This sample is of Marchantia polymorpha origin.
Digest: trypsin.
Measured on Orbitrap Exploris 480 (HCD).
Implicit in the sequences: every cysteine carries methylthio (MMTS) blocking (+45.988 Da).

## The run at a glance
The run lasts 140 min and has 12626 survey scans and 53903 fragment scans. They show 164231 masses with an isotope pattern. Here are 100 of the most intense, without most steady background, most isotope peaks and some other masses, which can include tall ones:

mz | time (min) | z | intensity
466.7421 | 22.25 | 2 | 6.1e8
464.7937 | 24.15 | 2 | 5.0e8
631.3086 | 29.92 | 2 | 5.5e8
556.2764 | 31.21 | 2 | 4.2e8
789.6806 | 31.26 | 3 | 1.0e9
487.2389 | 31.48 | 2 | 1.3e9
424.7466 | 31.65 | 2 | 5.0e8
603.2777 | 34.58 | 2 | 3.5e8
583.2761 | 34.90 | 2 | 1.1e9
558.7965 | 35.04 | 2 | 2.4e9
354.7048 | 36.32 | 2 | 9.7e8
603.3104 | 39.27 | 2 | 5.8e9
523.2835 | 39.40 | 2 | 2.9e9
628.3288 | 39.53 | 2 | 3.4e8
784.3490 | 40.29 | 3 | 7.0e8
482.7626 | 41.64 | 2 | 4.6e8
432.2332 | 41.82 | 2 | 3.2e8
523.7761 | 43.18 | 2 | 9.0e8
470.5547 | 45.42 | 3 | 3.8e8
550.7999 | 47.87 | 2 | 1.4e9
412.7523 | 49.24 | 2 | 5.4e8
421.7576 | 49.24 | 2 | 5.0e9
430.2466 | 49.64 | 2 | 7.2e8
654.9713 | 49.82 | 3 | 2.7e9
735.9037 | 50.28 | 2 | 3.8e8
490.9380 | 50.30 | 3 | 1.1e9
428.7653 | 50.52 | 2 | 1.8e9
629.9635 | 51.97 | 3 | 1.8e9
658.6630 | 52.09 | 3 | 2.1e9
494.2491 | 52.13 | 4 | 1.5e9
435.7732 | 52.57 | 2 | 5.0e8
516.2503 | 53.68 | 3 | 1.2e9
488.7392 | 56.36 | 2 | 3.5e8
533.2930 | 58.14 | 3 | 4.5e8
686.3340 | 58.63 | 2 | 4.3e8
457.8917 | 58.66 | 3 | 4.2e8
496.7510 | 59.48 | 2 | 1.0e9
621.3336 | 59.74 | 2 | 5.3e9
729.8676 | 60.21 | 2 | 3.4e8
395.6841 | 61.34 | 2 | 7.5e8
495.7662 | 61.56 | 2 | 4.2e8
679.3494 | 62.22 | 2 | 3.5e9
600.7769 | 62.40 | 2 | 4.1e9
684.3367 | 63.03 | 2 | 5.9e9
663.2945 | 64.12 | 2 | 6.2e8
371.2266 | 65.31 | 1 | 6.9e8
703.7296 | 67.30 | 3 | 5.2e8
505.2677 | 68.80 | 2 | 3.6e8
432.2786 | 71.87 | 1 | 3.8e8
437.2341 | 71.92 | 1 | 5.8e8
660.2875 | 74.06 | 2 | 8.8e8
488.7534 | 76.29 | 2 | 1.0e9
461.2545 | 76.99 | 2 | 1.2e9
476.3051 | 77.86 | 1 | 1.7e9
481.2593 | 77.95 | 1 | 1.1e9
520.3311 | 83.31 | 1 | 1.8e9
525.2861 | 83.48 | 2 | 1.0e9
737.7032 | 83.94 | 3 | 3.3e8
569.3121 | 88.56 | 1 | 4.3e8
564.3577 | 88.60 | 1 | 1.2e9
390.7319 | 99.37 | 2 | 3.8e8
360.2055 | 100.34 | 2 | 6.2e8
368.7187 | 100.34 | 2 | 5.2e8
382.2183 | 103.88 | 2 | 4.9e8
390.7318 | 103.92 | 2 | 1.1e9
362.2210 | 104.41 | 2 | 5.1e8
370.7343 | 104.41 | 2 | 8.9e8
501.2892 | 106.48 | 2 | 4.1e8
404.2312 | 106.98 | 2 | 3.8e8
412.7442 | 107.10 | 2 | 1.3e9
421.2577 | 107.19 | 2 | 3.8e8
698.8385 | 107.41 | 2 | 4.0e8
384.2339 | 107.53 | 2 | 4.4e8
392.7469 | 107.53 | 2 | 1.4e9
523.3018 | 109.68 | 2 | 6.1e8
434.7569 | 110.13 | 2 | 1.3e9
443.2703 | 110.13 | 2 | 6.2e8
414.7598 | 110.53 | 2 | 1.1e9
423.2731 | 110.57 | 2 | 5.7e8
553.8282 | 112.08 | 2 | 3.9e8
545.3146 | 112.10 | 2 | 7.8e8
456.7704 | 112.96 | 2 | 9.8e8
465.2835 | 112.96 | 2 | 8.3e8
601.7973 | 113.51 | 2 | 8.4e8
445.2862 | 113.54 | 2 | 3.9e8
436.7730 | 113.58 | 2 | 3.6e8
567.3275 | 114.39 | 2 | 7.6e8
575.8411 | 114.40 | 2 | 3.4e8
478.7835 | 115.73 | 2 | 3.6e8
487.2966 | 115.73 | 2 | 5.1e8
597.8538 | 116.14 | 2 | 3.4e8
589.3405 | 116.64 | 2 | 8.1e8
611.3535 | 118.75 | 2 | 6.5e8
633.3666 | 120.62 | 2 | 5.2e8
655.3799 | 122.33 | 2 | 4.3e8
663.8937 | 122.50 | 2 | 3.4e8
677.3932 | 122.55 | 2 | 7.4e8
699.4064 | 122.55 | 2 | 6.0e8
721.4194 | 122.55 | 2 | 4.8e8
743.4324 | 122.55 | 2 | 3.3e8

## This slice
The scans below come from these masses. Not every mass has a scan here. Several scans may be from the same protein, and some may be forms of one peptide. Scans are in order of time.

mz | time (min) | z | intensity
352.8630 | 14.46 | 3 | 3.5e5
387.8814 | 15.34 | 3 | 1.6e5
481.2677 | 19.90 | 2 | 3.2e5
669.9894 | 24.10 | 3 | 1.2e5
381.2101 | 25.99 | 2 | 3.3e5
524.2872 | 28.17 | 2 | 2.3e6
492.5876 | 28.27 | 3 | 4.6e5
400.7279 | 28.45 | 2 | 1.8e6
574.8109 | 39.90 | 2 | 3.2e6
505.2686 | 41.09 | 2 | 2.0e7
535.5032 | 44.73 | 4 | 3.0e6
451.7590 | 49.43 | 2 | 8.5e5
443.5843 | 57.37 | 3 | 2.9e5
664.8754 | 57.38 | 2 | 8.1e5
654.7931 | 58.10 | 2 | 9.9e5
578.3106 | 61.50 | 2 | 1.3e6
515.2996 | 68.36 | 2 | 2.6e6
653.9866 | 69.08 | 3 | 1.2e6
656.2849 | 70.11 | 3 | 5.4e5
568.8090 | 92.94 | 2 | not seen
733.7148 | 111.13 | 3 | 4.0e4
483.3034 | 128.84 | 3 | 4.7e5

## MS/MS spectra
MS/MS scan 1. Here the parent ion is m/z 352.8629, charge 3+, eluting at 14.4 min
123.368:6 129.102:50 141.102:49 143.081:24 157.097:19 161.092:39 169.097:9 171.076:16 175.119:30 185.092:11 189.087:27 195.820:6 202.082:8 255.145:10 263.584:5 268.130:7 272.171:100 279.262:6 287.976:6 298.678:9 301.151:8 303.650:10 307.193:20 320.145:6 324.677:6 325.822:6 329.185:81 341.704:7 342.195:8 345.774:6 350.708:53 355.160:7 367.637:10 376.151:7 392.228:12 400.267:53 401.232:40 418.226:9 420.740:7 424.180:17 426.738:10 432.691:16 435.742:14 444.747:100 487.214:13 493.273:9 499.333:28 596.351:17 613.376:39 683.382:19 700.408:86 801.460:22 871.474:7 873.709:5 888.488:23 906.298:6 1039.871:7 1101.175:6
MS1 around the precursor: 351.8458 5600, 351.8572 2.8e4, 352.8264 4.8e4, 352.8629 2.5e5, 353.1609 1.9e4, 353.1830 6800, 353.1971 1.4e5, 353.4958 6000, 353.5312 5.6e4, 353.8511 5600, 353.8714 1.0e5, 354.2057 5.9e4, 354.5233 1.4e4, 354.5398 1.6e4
Identified fragments: 141.102 [a2], 157.097 [PS-CO internal], 161.092 [ST-CO internal], 169.097 [b2], 171.076 [ST-H2O internal], 175.119 [y1], 185.092 [PS internal], 189.087 [ST internal], 202.082 [SN internal], 255.145 [y2-NH3], 272.171 [y2], 298.678 [y5-NH3²⁺], 301.151 [SNV internal], 307.193 [y5²⁺], 329.185 [y9³⁺], 341.704 [y6-H2O²⁺], 342.195 [y6-NH3²⁺], 350.708 [y6²⁺], 392.228 [y7-H2O²⁺], 400.267 [y3], 401.232 [y7²⁺], 435.742 [y8-H2O²⁺], 444.747 [y8²⁺], 487.214 [PSTSN internal], 493.273 [y9²⁺], 499.333 [y4], 596.351 [y5-NH3], 613.376 [y5], 683.382 [y6-NH3], 700.408 [y6], 801.460 [y7], 888.488 [y8]
Suggested sequence: APSTSNVKPR (confidence 0.99)
Protein: RNA-binding S4 domain-containing protein (AXG93_522s1040, A0A176VVI9)

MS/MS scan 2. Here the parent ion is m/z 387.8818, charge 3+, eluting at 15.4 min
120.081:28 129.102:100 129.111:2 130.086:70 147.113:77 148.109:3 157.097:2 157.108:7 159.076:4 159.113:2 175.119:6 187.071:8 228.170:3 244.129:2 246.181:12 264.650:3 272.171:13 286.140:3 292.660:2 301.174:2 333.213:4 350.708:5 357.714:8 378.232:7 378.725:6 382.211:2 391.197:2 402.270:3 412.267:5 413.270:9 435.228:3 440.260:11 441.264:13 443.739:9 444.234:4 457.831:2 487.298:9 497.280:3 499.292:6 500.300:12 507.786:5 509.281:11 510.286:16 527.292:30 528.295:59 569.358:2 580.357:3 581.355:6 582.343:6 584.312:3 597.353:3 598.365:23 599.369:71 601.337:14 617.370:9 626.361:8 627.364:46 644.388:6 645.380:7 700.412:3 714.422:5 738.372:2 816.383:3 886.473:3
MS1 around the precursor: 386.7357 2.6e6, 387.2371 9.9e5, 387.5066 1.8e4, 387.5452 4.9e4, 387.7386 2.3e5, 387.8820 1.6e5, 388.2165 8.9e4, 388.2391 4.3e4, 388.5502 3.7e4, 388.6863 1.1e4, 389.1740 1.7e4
Identified fragments: 120.081 [immonium F], 157.108 [y1-H2O], 175.119 [y1], 272.171 [y2], 292.660 [y5-NH3²⁺], 301.174 [y5²⁺], 350.708 [y6²⁺], 382.211 [p-NH3³⁺], 391.197 [b3], 435.228 [y8-NH3²⁺], 443.739 [y8²⁺], 487.298 [y4], 507.786 [y9²⁺], 584.312 [y5-NH3], 601.337 [y5], 700.412 [y6], 886.473 [y8]
Suggested sequence: FKDAVNSKPR (confidence 0.90)
Protein: Uncharacterized protein (AXG93_4009s1260, A0A176W413)
Apparently also in the isolation window: RPSVSVK/2 at m/z 386.74, with 147.113 [y1], 246.181 [y2], 333.213 [y3], 440.260 [b4], 527.292 [b5], 626.361 [b6]

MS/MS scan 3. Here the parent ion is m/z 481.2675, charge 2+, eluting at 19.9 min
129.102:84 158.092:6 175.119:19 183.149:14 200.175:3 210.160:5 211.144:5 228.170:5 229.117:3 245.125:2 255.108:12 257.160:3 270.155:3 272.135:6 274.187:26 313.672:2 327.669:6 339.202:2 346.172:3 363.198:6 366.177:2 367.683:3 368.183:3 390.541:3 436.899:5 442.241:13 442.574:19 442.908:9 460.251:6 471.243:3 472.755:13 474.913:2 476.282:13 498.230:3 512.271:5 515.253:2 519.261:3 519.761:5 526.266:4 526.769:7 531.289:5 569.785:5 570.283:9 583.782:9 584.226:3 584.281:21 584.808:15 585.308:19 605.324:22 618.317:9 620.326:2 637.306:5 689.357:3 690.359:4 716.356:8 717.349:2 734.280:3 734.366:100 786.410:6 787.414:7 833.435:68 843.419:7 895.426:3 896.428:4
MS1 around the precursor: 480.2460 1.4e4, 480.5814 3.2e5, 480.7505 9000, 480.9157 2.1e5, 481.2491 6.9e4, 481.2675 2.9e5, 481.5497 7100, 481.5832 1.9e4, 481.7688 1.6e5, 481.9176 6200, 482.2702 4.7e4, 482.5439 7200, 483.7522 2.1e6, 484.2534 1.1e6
Identified fragments: 158.092 [y1-NH3], 175.119 [y1], 200.175 [a2], 210.160 [b2-H2O], 211.144 [b2-NH3], 228.170 [b2], 229.117 [VE internal], 245.125 [y2-NH3], 339.202 [b3-H2O], 346.172 [y3-NH3], 363.198 [y3], 367.683 [y6²⁺], 471.243 [VEEL internal], 472.755 [p-NH3²⁺], 476.282 [y4], 605.324 [y5], 716.356 [y6-H2O], 734.366 [y6], 787.414 [b7], 833.435 [y7]
Suggested sequence: KVEELTSR (confidence 0.99)
Protein: Uncharacterized protein (Mp_5g05790, A0AAF6BFC3)
Apparently also in the isolation window: DRPERPASAGEVR/3 at m/z 480.58, with 272.135 [b2], 274.187 [y2], 460.251 [y4], 498.230 [b4], 531.289 [y5], 618.317 [y6], 689.357 [y7], 786.410 [y8]

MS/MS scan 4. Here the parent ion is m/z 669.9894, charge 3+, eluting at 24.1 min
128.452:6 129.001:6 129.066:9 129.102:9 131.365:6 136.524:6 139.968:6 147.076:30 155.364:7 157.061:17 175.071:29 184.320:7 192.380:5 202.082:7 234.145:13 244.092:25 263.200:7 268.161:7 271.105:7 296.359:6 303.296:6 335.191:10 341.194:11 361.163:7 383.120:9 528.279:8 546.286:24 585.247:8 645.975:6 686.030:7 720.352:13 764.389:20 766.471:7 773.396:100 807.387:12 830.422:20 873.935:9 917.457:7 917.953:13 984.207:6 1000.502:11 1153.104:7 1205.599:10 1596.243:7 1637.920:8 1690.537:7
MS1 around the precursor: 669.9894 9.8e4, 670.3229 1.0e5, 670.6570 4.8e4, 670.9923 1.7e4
Identified fragments: 129.102 [y1-H2O], 147.076 [a2], 157.061 [b2-H2O], 175.071 [b2], 202.082 [SN internal], 234.145 [y2], 244.092 [b3-H2O], 335.191 [y3], 341.194 [PSR internal], 528.279 [y5-H2O], 546.286 [y5], 720.352 [y7], 764.389 [y15-H2O²⁺], 773.396 [y15²⁺], 807.387 [y8], 830.422 [y16²⁺], 873.935 [y17²⁺], 917.457 [y18²⁺], 917.953 [y18²⁺ M+1], 1205.599 [y12]
Suggested sequence: SSSSNPSRPLSTSSSPNTSK (confidence 0.99)
Protein: RNA-binding S4 domain-containing protein (AXG93_522s1040, A0A176VVI9)

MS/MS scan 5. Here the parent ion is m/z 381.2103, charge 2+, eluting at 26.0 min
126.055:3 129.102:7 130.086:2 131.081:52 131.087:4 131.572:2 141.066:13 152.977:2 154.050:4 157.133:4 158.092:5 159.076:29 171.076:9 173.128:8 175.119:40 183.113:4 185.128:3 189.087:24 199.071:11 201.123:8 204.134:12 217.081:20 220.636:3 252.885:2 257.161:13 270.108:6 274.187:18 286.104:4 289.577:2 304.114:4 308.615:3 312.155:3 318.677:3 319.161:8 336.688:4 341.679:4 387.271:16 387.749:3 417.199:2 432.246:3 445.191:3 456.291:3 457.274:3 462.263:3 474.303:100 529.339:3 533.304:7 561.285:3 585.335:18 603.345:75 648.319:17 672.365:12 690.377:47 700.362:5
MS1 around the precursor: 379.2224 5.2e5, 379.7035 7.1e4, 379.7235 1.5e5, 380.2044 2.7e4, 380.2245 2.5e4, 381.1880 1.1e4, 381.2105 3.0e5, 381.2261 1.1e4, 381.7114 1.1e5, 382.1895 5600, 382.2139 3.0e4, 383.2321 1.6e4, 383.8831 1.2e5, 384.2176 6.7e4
Identified fragments: 131.081 [a2], 141.066 [b2-H2O], 158.092 [y1-NH3], 159.076 [b2], 173.128 [SL-CO internal], 175.119 [y1], 183.113 [SL-H2O internal], 189.087 [SE-CO internal], 199.071 [SE-H2O internal], 201.123 [SL internal], 217.081 [SE internal], 257.161 [y2-NH3], 270.108 [b3-H2O], 274.187 [y2], 286.104 [SES-H2O internal], 304.114 [SES internal], 336.688 [y6-H2O²⁺], 387.271 [y3], 417.199 [SESL internal], 456.291 [y4-H2O], 457.274 [y4-NH3], 474.303 [y4], 585.335 [y5-H2O], 603.345 [y5], 672.365 [y6-H2O], 690.377 [y6]
Suggested sequence: ASESLVR (confidence 0.99)
Protein: Uncharacterized protein (Mp_5g05790, A0AAF6BFC3)

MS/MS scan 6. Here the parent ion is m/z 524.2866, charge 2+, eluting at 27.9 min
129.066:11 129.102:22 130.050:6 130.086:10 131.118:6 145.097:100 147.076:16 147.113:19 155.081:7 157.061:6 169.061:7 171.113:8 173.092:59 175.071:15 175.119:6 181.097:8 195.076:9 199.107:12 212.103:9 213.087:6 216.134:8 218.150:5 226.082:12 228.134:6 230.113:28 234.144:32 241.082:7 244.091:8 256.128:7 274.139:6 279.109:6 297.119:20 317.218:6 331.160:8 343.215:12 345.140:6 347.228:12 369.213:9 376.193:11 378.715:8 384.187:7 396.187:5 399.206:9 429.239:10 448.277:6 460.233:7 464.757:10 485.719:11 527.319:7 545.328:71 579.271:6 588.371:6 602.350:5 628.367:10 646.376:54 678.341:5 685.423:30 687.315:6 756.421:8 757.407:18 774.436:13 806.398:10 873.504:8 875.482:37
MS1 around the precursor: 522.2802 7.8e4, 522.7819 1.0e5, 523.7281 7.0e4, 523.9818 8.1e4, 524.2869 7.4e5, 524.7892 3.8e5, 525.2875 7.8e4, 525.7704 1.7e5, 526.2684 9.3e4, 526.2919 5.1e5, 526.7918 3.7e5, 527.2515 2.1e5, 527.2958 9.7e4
Identified fragments: 129.102 [y1-H2O], 130.086 [y1-NH3], 145.097 [a2], 147.113 [y1], 155.081 [b2-H2O], 171.113 [TP-CO internal], 173.092 [b2], 181.097 [TP-H2O internal], 199.107 [TP internal], 212.103 [TQ-H2O internal], 216.134 [y2-H2O], 230.113 [TQ internal], 234.144 [y2], 256.128 [b3-H2O], 274.139 [b3], 331.160 [TQT internal], 347.228 [y3], 378.715 [y7-H2O²⁺], 384.187 [b4-H2O], 429.239 [y8-H2O²⁺], 448.277 [y4], 464.757 [y9-H2O²⁺], 527.319 [y5-H2O], 545.328 [y5], 628.367 [y6-H2O], 646.376 [y6], 756.421 [y7-H2O], 757.407 [y7-NH3], 774.436 [y7], 875.482 [y8]
Suggested sequence: TATQTPTISK (confidence 0.99)
Protein: Glyceraldehyde-3-phosphate dehydrogenase (Mp_6g02290, A0AAF6BMP3)

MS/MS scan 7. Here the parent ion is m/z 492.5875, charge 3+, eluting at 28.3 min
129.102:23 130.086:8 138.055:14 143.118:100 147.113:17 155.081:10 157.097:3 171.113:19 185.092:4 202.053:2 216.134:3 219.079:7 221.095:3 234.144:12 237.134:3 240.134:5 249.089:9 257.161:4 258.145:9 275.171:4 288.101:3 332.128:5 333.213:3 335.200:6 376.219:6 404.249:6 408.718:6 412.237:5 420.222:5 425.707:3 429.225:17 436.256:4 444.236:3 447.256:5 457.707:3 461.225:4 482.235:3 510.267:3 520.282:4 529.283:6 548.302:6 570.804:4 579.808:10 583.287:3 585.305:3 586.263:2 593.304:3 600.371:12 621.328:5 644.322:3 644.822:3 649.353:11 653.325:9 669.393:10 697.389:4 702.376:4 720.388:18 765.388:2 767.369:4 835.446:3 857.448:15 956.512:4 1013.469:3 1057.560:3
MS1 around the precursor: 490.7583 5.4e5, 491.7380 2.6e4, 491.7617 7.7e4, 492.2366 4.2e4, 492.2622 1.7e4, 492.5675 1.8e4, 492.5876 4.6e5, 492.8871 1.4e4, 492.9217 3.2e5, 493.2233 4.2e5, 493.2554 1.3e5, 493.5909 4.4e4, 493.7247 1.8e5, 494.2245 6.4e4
Identified fragments: 129.102 [y1-H2O], 130.086 [y1-NH3], 143.118 [a2], 147.113 [y1], 171.113 [b2], 221.095 [M(+15.99)T-CO internal], 237.134 [VH internal], 249.089 [M(+15.99)T internal], 257.161 [y2-H2O], 258.145 [y2-NH3], 275.171 [y2], 376.219 [y3], 420.222 [y8-H2O²⁺], 429.225 [y8²⁺], 447.256 [y4], 520.282 [y10-H2O²⁺], 529.283 [y10²⁺], 548.302 [y5], 570.804 [y11-H2O²⁺], 579.808 [y11²⁺], 621.328 [y12-CH4SO²⁺], 644.322 [y12-H2O²⁺], 644.822 [y12-H2O²⁺ M+1], 649.353 [y6], 653.325 [y12²⁺], 702.376 [y7-H2O], 720.388 [y7], 857.448 [y8], 956.512 [y9], 1057.560 [y10]
Suggested sequence: GLM(+15.99)TTVHATTATQK (confidence 0.99)
Protein: Glyceraldehyde-3-phosphate dehydrogenase (Mp_6g02290, A0AAF6BMP3)

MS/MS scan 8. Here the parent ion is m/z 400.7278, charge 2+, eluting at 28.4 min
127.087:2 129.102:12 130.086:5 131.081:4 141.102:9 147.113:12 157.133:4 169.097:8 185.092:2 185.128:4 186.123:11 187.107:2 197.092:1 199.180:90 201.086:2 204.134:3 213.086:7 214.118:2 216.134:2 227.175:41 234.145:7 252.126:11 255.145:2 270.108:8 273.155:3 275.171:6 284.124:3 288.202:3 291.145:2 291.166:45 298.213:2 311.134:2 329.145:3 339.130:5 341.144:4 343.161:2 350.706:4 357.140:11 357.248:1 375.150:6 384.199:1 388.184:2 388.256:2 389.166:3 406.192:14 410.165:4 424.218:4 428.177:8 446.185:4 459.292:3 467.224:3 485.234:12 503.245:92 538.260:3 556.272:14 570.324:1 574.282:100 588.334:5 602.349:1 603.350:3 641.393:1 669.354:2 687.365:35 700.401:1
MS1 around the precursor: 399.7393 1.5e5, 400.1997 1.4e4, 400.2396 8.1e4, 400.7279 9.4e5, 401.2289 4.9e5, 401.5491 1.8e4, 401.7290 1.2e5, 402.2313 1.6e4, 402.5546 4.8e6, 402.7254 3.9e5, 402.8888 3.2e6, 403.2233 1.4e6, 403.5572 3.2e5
Identified fragments: 129.102 [y1-H2O], 130.086 [y1-NH3], 141.102 [AP-CO internal], 147.113 [y1], 157.133 [LA-CO internal], 169.097 [AP internal], 185.092 [PD-CO internal], 185.128 [LA internal], 199.180 [a2], 213.086 [PD internal], 216.134 [y2-H2O], 227.175 [b2], 234.145 [y2], 252.126 [y5²⁺], 270.108 [PDG internal], 273.155 [y3-H2O], 284.124 [APD internal], 291.166 [y3], 298.213 [b3], 341.144 [APDG internal], 357.140 [PDGS internal], 388.184 [y4-H2O], 389.166 [y4-NH3], 406.192 [y4], 485.234 [y5-H2O], 503.245 [y5], 556.272 [y6-H2O], 574.282 [y6], 669.354 [y7-H2O], 687.365 [y7]
Suggested sequence: ILAPDGSK (confidence 0.99)
Protein: Dihydrolipoamide acetyltransferase component of pyruvate dehydrogenase complex (AXG93_3256s1060, A0A176VKM5)

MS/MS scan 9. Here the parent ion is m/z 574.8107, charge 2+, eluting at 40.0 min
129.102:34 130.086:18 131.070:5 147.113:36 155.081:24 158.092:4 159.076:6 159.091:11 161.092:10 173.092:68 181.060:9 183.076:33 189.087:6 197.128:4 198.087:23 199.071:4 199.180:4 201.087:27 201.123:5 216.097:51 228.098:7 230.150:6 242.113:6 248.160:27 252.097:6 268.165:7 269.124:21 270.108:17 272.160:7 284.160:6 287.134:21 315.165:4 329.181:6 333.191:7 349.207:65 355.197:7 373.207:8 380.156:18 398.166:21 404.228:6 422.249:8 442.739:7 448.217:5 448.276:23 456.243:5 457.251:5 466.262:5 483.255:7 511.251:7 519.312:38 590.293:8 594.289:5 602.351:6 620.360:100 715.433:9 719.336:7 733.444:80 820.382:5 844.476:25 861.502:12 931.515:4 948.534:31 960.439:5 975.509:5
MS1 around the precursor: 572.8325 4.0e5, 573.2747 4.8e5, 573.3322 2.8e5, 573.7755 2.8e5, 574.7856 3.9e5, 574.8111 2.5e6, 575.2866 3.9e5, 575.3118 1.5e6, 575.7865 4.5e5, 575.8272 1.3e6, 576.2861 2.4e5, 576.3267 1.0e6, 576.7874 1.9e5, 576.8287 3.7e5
Identified fragments: 129.102 [y1-H2O], 130.086 [y1-NH3], 147.113 [y1], 159.076 [AS internal], 173.092 [a2], 183.076 [b2-H2O], 198.087 [SQ-H2O internal], 201.087 [b2], 201.123 [VT internal], 216.097 [SQ internal], 230.150 [y2-H2O], 248.160 [y2], 269.124 [ASQ-H2O internal], 270.108 [b3-H2O], 272.160 [TAV internal], 287.134 [ASQ internal], 329.181 [SQL internal], 349.207 [y3], 373.207 [TAVT internal], 398.166 [b4-H2O], 422.249 [y8-H2O²⁺], 448.276 [y4], 466.262 [y9-NH3²⁺], 511.251 [b5-H2O], 519.312 [y5], 602.351 [y6-H2O], 620.360 [y6], 715.433 [y7-H2O], 733.444 [y7], 844.476 [y8-NH3], 861.502 [y8], 931.515 [y9-NH3], 948.534 [y9]
Suggested sequence: EASQLTAVTTK (confidence 0.99)
Protein: MPN domain-containing protein (AXG93_154s1090, A0A176VL14)

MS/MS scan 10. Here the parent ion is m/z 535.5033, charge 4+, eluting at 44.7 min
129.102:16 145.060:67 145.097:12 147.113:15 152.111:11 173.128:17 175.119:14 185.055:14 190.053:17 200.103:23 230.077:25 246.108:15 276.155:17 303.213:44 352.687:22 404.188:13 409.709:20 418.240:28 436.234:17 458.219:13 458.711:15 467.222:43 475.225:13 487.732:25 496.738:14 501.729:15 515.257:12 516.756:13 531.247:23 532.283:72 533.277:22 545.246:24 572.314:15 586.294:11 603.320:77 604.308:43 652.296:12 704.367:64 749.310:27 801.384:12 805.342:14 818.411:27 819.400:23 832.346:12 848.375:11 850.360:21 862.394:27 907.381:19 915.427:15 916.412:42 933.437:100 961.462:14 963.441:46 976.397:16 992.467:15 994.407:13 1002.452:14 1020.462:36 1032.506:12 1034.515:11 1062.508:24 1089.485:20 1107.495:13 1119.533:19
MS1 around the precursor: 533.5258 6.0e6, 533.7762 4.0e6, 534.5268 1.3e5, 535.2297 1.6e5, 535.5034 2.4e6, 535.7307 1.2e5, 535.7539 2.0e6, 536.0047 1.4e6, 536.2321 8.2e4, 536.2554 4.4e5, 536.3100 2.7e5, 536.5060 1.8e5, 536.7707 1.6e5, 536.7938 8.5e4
Identified fragments: no ion series assigned
Suggested sequence: not identified

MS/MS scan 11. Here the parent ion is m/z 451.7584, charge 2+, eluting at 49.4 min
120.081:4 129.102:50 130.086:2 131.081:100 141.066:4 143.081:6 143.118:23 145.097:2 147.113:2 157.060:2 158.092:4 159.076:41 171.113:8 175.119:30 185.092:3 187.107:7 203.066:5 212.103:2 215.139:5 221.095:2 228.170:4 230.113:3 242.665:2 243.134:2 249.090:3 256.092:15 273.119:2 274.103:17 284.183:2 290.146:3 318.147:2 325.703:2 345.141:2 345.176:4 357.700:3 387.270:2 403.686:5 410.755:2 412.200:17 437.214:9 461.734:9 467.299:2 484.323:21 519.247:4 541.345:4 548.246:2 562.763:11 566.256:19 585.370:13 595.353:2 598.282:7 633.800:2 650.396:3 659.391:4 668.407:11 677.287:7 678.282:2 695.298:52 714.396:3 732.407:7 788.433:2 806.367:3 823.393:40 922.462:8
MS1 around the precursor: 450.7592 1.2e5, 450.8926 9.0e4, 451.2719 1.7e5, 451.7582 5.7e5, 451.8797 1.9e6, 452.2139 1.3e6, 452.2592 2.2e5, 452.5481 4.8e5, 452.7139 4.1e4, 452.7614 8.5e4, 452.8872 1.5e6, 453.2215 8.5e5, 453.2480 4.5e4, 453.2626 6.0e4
Identified fragments: 143.118 [a2], 158.092 [y1-NH3], 171.113 [b2], 175.119 [y1], 242.665 [y4²⁺], 284.183 [y5-H2O²⁺], 318.147 [b3], 357.700 [y6-H2O²⁺], 387.270 [y3], 467.299 [y4-NH3], 484.323 [y4], 585.370 [y5], 668.407 [y6-CH4SO], 714.396 [y6-H2O], 732.407 [y6]
Suggested sequence: GLM(+15.99)TPIVR (confidence 0.99)
Protein: Dihydrolipoamide acetyltransferase component of pyruvate dehydrogenase complex (AXG93_3256s1060, A0A176VKM5)
Apparently also in the isolation window: SAASDVKEEFDR/3 at m/z 451.88, with 159.076 [b2], 230.113 [b3], 290.146 [y2], 437.214 [y3], 566.256 [y4], 695.298 [y5], 823.393 [y6], 922.462 [y7]

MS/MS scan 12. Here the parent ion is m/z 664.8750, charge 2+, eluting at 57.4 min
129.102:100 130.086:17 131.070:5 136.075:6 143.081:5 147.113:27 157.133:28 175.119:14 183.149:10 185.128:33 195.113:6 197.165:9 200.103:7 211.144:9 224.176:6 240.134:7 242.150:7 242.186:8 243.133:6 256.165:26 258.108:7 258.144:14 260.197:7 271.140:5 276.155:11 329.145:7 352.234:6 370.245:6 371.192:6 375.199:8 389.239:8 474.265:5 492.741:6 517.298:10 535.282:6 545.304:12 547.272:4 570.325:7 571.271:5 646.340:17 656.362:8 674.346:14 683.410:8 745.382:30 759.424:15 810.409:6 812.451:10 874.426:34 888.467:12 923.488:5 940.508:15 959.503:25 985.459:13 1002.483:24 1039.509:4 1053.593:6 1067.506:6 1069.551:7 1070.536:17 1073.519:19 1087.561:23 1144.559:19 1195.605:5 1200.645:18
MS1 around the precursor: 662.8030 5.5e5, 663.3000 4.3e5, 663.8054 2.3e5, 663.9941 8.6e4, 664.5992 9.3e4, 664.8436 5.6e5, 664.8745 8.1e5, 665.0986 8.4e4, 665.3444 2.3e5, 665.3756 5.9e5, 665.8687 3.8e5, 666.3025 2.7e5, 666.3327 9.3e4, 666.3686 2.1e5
Identified fragments: 129.102 [y1-H2O], 130.086 [y1-NH3], 147.113 [y1], 224.176 [b2-H2O], 242.186 [b2], 258.144 [y2-H2O], 276.155 [y2], 329.145 [QAE internal], 352.234 [b3-H2O], 370.245 [b3], 371.192 [LEQ internal], 389.239 [y3], 517.298 [y4], 535.282 [y9-H2O²⁺], 570.325 [b5], 646.340 [y5], 656.362 [p-NH3²⁺], 683.410 [b6], 759.424 [y6], 812.451 [b7], 888.467 [y7], 923.488 [b8-NH3], 940.508 [b8], 959.503 [y8], 1053.593 [b9], 1069.551 [y9-H2O], 1070.536 [y9-NH3], 1087.561 [y9], 1200.645 [y10]
Suggested sequence: KLQAELEQLEK (confidence 0.99)
Protein: Uncharacterized protein (AXG93_4009s1260, A0A176W413)
Apparently also in the isolation window: ALAAQEAEAVAER/2 at m/z 664.84, with 175.119 [y1], 185.128 [b2], 256.165 [b3], 375.199 [y3], 474.265 [y4], 545.304 [y5], 674.346 [y6], 745.382 [y7], 874.426 [y8], 1002.483 [y9], 1073.519 [y10], 1144.559 [y11]

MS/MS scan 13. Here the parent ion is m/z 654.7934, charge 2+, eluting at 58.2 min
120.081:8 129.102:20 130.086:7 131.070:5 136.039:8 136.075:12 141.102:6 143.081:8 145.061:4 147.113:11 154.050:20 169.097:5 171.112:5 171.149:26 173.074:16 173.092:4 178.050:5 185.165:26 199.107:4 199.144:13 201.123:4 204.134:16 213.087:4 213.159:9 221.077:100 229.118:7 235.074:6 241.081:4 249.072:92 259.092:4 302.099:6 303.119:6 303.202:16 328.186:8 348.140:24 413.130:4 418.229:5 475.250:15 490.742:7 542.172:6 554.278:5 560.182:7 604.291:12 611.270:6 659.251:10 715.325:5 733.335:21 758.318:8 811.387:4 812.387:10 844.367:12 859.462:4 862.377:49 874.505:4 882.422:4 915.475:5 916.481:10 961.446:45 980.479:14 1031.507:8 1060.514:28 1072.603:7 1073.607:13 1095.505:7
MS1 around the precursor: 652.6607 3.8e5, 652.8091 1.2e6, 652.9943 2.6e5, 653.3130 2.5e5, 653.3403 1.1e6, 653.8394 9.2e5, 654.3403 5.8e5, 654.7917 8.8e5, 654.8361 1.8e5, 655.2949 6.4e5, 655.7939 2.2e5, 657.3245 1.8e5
Identified fragments: 129.102 [y1-H2O], 130.086 [y1-NH3], 147.113 [y1], 171.149 [VV-CO internal], 199.144 [VV internal], 201.123 [VE-CO internal], 204.134 [y2], 221.077 [a2], 229.118 [VE internal], 241.081 [EE-H2O internal], 249.072 [b2], 259.092 [EE internal], 302.099 [EGD internal], 303.202 [y3], 328.186 [VVE internal], 348.140 [b3], 418.229 [y4], 475.250 [y5], 604.291 [y6], 715.325 [y7-H2O], 733.335 [y7], 844.367 [y8-H2O], 862.377 [y8], 961.446 [y9], 1060.514 [y10]
Suggested sequence: CVVVEEEGDVGK (confidence 0.99)
Protein: Dihydrolipoamide acetyltransferase component of pyruvate dehydrogenase complex (AXG93_3256s1060, A0A176VKM5)

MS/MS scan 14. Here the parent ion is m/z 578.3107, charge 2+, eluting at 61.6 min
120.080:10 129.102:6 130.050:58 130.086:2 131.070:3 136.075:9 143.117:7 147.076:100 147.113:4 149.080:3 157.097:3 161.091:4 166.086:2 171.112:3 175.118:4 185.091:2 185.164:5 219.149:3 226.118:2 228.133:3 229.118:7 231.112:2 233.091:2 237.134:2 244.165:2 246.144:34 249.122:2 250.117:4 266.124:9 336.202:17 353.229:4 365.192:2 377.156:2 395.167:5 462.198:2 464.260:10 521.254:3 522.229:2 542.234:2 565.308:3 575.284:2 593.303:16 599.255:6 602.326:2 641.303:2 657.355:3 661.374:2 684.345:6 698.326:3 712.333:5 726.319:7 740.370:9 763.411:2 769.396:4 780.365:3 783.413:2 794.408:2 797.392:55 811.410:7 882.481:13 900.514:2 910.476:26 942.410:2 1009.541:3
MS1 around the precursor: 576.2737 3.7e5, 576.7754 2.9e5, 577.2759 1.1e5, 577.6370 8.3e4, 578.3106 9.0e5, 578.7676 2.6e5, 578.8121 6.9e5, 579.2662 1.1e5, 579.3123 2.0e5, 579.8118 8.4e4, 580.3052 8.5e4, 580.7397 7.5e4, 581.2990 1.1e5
Identified fragments: 120.080 [immonium F], 130.050 [y1-NH3], 143.117 [GI-CO internal], 147.076 [y1], 171.112 [GI internal], 228.133 [y2-H2O], 229.118 [y2-NH3], 237.134 [VH internal], 246.144 [y2], 266.124 [HQ internal], 336.202 [b3], 365.192 [VHQ internal], 377.156 [HQE-H2O internal], 395.167 [HQE internal], 462.198 [QEFG internal], 464.260 [b4], 542.234 [HQEF internal], 565.308 [a5], 593.303 [b5], 740.370 [b6], 769.396 [a7], 780.365 [b7-NH3], 797.392 [b7], 882.481 [a8], 910.476 [b8], 1009.541 [b9]
Suggested sequence: VVHQEFGIVQ (confidence 0.99)
Protein: a variant or close relative of Glyceraldehyde-3-phosphate dehydrogenase (Mp_6g02290, A0AAF6BMP3)

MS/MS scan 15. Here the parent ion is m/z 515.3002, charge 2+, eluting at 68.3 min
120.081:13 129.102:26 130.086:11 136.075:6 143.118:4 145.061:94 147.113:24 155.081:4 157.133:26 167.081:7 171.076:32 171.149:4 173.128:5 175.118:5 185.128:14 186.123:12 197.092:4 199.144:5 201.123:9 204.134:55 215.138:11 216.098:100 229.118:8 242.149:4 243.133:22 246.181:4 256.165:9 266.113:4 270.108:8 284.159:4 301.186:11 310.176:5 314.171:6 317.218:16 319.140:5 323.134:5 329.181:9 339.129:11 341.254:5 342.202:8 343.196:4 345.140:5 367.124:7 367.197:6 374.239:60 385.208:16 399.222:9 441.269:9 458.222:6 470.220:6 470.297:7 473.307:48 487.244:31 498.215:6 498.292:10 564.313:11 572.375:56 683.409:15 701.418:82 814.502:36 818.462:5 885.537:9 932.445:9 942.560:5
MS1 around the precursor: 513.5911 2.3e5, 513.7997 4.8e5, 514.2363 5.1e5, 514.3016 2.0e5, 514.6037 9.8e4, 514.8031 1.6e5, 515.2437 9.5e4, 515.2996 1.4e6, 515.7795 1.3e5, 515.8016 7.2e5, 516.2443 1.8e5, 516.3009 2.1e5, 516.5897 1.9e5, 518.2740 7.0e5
Identified fragments: 129.102 [y1-H2O], 130.086 [y1-NH3], 145.061 [b2], 147.113 [y1], 157.133 [AL-CO internal], 171.149 [VV-CO internal], 185.128 [AL internal], 186.123 [y2-H2O], 199.144 [VV internal], 201.123 [EV-CO internal], 204.134 [y2], 215.138 [LE-CO internal], 216.098 [b3], 229.118 [EV internal], 242.149 [GAL internal], 243.133 [LE internal], 256.165 [VVG internal], 301.186 [a4], 314.171 [ALE internal], 317.218 [y3], 329.181 [b4], 342.202 [LEV internal], 374.239 [y4], 385.208 [EVVG internal], 441.269 [LEVV internal], 458.222 [b5], 473.307 [y5], 572.375 [y6], 683.409 [y7-H2O], 701.418 [y7], 814.502 [y8], 885.537 [y9], 942.560 [y10]
Suggested sequence: SGALEVVGIGK (confidence 0.99)
Protein: Chromatin-remodeling ATPase INO80 (AXG93_163s1330, A0A176VCC5)

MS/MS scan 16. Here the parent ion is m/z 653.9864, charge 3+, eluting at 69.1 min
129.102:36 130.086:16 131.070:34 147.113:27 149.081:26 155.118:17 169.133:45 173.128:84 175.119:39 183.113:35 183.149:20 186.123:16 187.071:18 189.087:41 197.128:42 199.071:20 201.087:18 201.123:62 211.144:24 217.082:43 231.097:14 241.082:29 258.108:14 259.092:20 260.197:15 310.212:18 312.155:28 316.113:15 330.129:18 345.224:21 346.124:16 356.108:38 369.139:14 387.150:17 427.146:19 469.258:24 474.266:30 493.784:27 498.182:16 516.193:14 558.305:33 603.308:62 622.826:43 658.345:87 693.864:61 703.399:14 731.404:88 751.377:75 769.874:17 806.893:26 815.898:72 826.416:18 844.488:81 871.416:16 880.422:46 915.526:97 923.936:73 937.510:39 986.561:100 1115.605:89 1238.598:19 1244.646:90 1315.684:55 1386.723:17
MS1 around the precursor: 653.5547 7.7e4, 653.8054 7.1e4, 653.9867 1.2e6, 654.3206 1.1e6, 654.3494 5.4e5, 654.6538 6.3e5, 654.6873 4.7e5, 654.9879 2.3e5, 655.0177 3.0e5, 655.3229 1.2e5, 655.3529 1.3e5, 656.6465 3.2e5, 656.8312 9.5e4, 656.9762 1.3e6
Identified fragments: 173.128 [a2], 175.119 [y1], 183.113 [b2-H2O], 187.071 [DA internal], 189.087 [SE-CO internal], 199.071 [SE-H2O internal], 201.087 [AE internal], 201.123 [b2], 217.082 [SE internal], 231.097 [EE-CO internal], 241.082 [EE-H2O internal], 258.108 [DAA internal], 259.092 [EE internal], 312.155 [b3-H2O], 316.113 [EDA internal], 330.129 [AEE internal], 345.224 [y3], 346.124 [SEE internal], 387.150 [EDAA internal], 474.266 [y4], 493.784 [y9²⁺], 558.305 [y10²⁺], 603.308 [y5], 622.826 [y11²⁺], 658.345 [y12²⁺], 693.864 [y13²⁺], 731.404 [y6], 751.377 [y14²⁺], 806.893 [y15-H2O²⁺], 815.898 [y15²⁺], 844.488 [y7], 871.416 [y16-H2O²⁺], 880.422 [y16²⁺], 915.526 [y8], 923.936 [y17²⁺], 986.561 [y9], 1115.605 [y10], 1244.646 [y11], 1315.684 [y12], 1386.723 [y13]
Suggested sequence: LSEEDAAEEAALKEEAVR (confidence 0.99)
Protein: Chromatin-remodeling ATPase INO80 (AXG93_163s1330, A0A176VCC5)

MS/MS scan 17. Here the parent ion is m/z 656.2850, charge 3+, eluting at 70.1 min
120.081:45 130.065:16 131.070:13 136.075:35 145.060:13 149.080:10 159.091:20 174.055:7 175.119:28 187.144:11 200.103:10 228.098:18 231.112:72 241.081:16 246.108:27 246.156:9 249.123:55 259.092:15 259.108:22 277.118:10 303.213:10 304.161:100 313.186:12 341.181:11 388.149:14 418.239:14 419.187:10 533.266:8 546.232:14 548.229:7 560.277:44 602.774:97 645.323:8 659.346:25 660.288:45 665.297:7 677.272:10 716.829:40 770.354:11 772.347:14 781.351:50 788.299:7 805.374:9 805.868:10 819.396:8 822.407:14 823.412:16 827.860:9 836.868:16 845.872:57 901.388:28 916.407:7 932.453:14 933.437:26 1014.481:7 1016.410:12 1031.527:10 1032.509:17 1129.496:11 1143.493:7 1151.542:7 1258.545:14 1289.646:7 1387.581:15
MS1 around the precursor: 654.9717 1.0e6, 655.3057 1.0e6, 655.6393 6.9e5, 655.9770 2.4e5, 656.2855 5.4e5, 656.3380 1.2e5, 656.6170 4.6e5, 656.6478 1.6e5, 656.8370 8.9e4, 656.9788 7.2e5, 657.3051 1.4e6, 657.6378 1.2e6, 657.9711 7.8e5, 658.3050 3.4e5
Identified fragments: 120.081 [immonium F], 175.119 [y1], 241.081 [EE-H2O internal], 249.123 [a2], 259.092 [EE internal], 259.108 [b2-H2O], 277.118 [b2], 304.161 [y2], 388.149 [b3-H2O], 419.187 [y3], 546.232 [y8²⁺], 548.229 [y4], 602.774 [y9²⁺], 660.288 [y10²⁺], 677.272 [y5], 716.829 [y11²⁺], 772.347 [y12-H2O²⁺], 781.351 [y12²⁺], 788.299 [y6-H2O], 836.868 [y13-H2O²⁺], 845.872 [y13²⁺], 1014.481 [b8-H2O]
Suggested sequence: EFEELDIREEEEDER (confidence 0.99)
Protein: Uncharacterized protein (AXG93_4009s1260, A0A176W413)

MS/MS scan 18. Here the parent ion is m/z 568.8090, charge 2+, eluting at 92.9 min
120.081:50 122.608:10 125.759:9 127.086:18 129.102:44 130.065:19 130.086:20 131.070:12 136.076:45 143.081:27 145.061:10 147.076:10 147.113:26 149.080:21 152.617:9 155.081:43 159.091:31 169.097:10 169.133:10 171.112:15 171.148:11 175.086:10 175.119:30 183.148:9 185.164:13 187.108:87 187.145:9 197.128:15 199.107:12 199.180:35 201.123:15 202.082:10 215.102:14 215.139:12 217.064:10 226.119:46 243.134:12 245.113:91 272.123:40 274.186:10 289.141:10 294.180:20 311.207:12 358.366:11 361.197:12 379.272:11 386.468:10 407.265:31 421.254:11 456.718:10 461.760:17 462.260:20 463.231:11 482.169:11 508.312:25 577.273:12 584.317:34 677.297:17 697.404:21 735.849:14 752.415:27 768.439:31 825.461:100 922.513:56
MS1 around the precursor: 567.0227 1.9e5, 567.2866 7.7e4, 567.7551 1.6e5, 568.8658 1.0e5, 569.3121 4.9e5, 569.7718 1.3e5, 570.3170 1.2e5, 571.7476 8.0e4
Identified fragments: 120.081 [immonium F], 136.076 [immonium Y], 175.119 [y1], 187.108 [a2], 215.102 [b2], 226.119 [PGA internal], 274.186 [y2], 421.254 [y3], 461.760 [y8²⁺], 584.317 [y4], 697.404 [y5], 768.439 [y6], 825.461 [y7], 922.513 [y8]
Suggested sequence: DVPGAIYFVR (confidence 0.99)
Protein: High-affinity nitrate transporter (AXG93_4604s1050, A0A176W0C9)

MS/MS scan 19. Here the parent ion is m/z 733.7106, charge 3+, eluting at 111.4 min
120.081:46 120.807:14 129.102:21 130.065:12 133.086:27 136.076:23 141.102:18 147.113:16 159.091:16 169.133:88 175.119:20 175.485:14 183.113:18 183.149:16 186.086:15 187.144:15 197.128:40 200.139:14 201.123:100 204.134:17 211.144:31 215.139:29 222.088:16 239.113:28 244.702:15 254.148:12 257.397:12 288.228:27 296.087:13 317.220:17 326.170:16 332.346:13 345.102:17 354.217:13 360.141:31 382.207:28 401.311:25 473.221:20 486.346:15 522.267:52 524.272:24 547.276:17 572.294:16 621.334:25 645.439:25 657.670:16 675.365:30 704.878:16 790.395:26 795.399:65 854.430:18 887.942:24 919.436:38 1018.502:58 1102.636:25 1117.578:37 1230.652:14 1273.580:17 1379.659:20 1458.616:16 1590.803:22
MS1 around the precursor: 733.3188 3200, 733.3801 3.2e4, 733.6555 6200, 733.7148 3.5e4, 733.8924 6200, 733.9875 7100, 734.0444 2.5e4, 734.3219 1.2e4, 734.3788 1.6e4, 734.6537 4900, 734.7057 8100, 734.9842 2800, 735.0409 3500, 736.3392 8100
Identified fragments: 129.102 [y1-H2O], 147.113 [y1], 201.123 [a2], 204.134 [y2], 254.148 [PVG internal], 317.220 [y3], 326.170 [b3], 360.141 [PLC internal], 382.207 [PVGQ internal], 473.221 [PLCI internal], 547.276 [y5], 572.294 [PLCIV internal], 657.670 [y18³⁺], 675.365 [y6], 790.395 [y7], 795.399 [y14²⁺], 887.942 [y16²⁺], 919.436 [y8], 1018.502 [y9], 1117.578 [y10], 1230.652 [y11], 1379.659 [y12]
Suggested sequence: DLPVGQPLCIVVEDKDDIGK (confidence 0.90)
Protein: Dihydrolipoamide acetyltransferase component of pyruvate dehydrogenase complex (AXG93_3256s1060, A0A176VKM5)

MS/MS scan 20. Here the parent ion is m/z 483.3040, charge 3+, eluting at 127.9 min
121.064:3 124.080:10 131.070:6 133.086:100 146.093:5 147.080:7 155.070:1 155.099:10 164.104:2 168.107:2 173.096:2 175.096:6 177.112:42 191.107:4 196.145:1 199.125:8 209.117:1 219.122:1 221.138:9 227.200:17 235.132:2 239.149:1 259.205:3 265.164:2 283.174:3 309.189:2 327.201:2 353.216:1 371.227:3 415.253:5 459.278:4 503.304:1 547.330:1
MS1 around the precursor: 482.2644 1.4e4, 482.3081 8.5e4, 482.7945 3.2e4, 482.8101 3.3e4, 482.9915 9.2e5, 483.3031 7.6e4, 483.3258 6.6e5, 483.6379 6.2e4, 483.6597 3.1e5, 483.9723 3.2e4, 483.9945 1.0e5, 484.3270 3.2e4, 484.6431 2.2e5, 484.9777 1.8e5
Identified fragments: no ion series assigned
Suggested sequence: no peptide assigned

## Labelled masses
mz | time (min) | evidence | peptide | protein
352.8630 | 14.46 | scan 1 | APSTSNVKPR | RNA-binding S4 domain-containing protein (A0A176VVI9)
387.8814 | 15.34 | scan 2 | FKDAVNSKPR | Uncharacterized protein (A0A176W413)
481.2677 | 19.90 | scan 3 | KVEELTSR | Uncharacterized protein (A0AAF6BFC3)
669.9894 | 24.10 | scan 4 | SSSSNPSRPLSTSSSPNTSK | RNA-binding S4 domain-containing protein (A0A176VVI9)
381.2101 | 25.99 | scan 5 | ASESLVR | Uncharacterized protein (A0AAF6BFC3)
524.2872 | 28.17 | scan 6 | TATQTPTISK | Glyceraldehyde-3-phosphate dehydrogenase (A0AAF6BMP3)
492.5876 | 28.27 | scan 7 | GLM(+15.99)TTVHATTATQK | Glyceraldehyde-3-phosphate dehydrogenase (A0AAF6BMP3)
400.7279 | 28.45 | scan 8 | ILAPDGSK | Dihydrolipoamide acetyltransferase component of pyruvate dehydrogenase complex (A0A176VKM5)
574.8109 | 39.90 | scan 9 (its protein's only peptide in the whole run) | EASQLTAVTTK | MPN domain-containing protein (A0A176VL14) (rests on one peptide)
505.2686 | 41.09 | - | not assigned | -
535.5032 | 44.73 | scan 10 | not assigned | -
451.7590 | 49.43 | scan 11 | GLM(+15.99)TPIVR | Dihydrolipoamide acetyltransferase component of pyruvate dehydrogenase complex (A0A176VKM5)
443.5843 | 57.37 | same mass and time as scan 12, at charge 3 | KLQAELEQLEK | Uncharacterized protein (A0A176W413)
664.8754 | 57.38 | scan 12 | KLQAELEQLEK | Uncharacterized protein (A0A176W413)
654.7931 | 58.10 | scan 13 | CVVVEEEGDVGK | Dihydrolipoamide acetyltransferase component of pyruvate dehydrogenase complex (A0A176VKM5)
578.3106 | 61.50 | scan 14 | VVHQEFGIVQ | a variant or close relative of Glyceraldehyde-3-phosphate dehydrogenase (A0AAF6BMP3)
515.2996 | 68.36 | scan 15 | SGALEVVGIGK | Chromatin-remodeling ATPase INO80 (A0A176VCC5)
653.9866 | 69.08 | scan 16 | LSEEDAAEEAALKEEAVR | Chromatin-remodeling ATPase INO80 (A0A176VCC5)
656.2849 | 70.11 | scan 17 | EFEELDIREEEEDER | Uncharacterized protein (A0A176W413)
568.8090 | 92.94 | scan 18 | DVPGAIYFVR | High-affinity nitrate transporter (A0A176W0C9)
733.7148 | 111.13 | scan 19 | DLPVGQPLCIVVEDKDDIGK | Dihydrolipoamide acetyltransferase component of pyruvate dehydrogenase complex (A0A176VKM5)
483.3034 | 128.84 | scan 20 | not assigned | -

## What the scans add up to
- Scans 1 and 4: 2 peptides of RNA-binding S4 domain-containing protein (AXG93_522s1040, A0A176VVI9). These scans cover residues 135-154 and 162-171 of its 511 residues.
- Scans 2, 12 and 17: 3 peptides of Uncharacterized protein (AXG93_4009s1260, A0A176W413). These scans cover residues 152-161, 406-420 and 429-439 of its 473 residues.
- Scans 3 and 5: 2 peptides of Uncharacterized protein (Mp_5g05790, A0AAF6BFC3). These scans cover residues 716-723 and 762-768 of its 1068 residues.
- Scans 6, 7 and 14: 3 peptides of Glyceraldehyde-3-phosphate dehydrogenase (Mp_6g02290, A0AAF6BMP3) or of its close relatives.
- Scans 8, 11, 13 and 19: 4 peptides of Dihydrolipoamide acetyltransferase component of pyruvate dehydrogenase complex (AXG93_3256s1060, A0A176VKM5). These scans cover residues 641-668, 782-793 and 1007-1014 of its 1185 residues.
- Scans 15 and 16: 2 peptides of Chromatin-remodeling ATPase INO80 (AXG93_163s1330, A0A176VCC5). These scans cover residues 591-608 and 1765-1775 of its 1840 residues.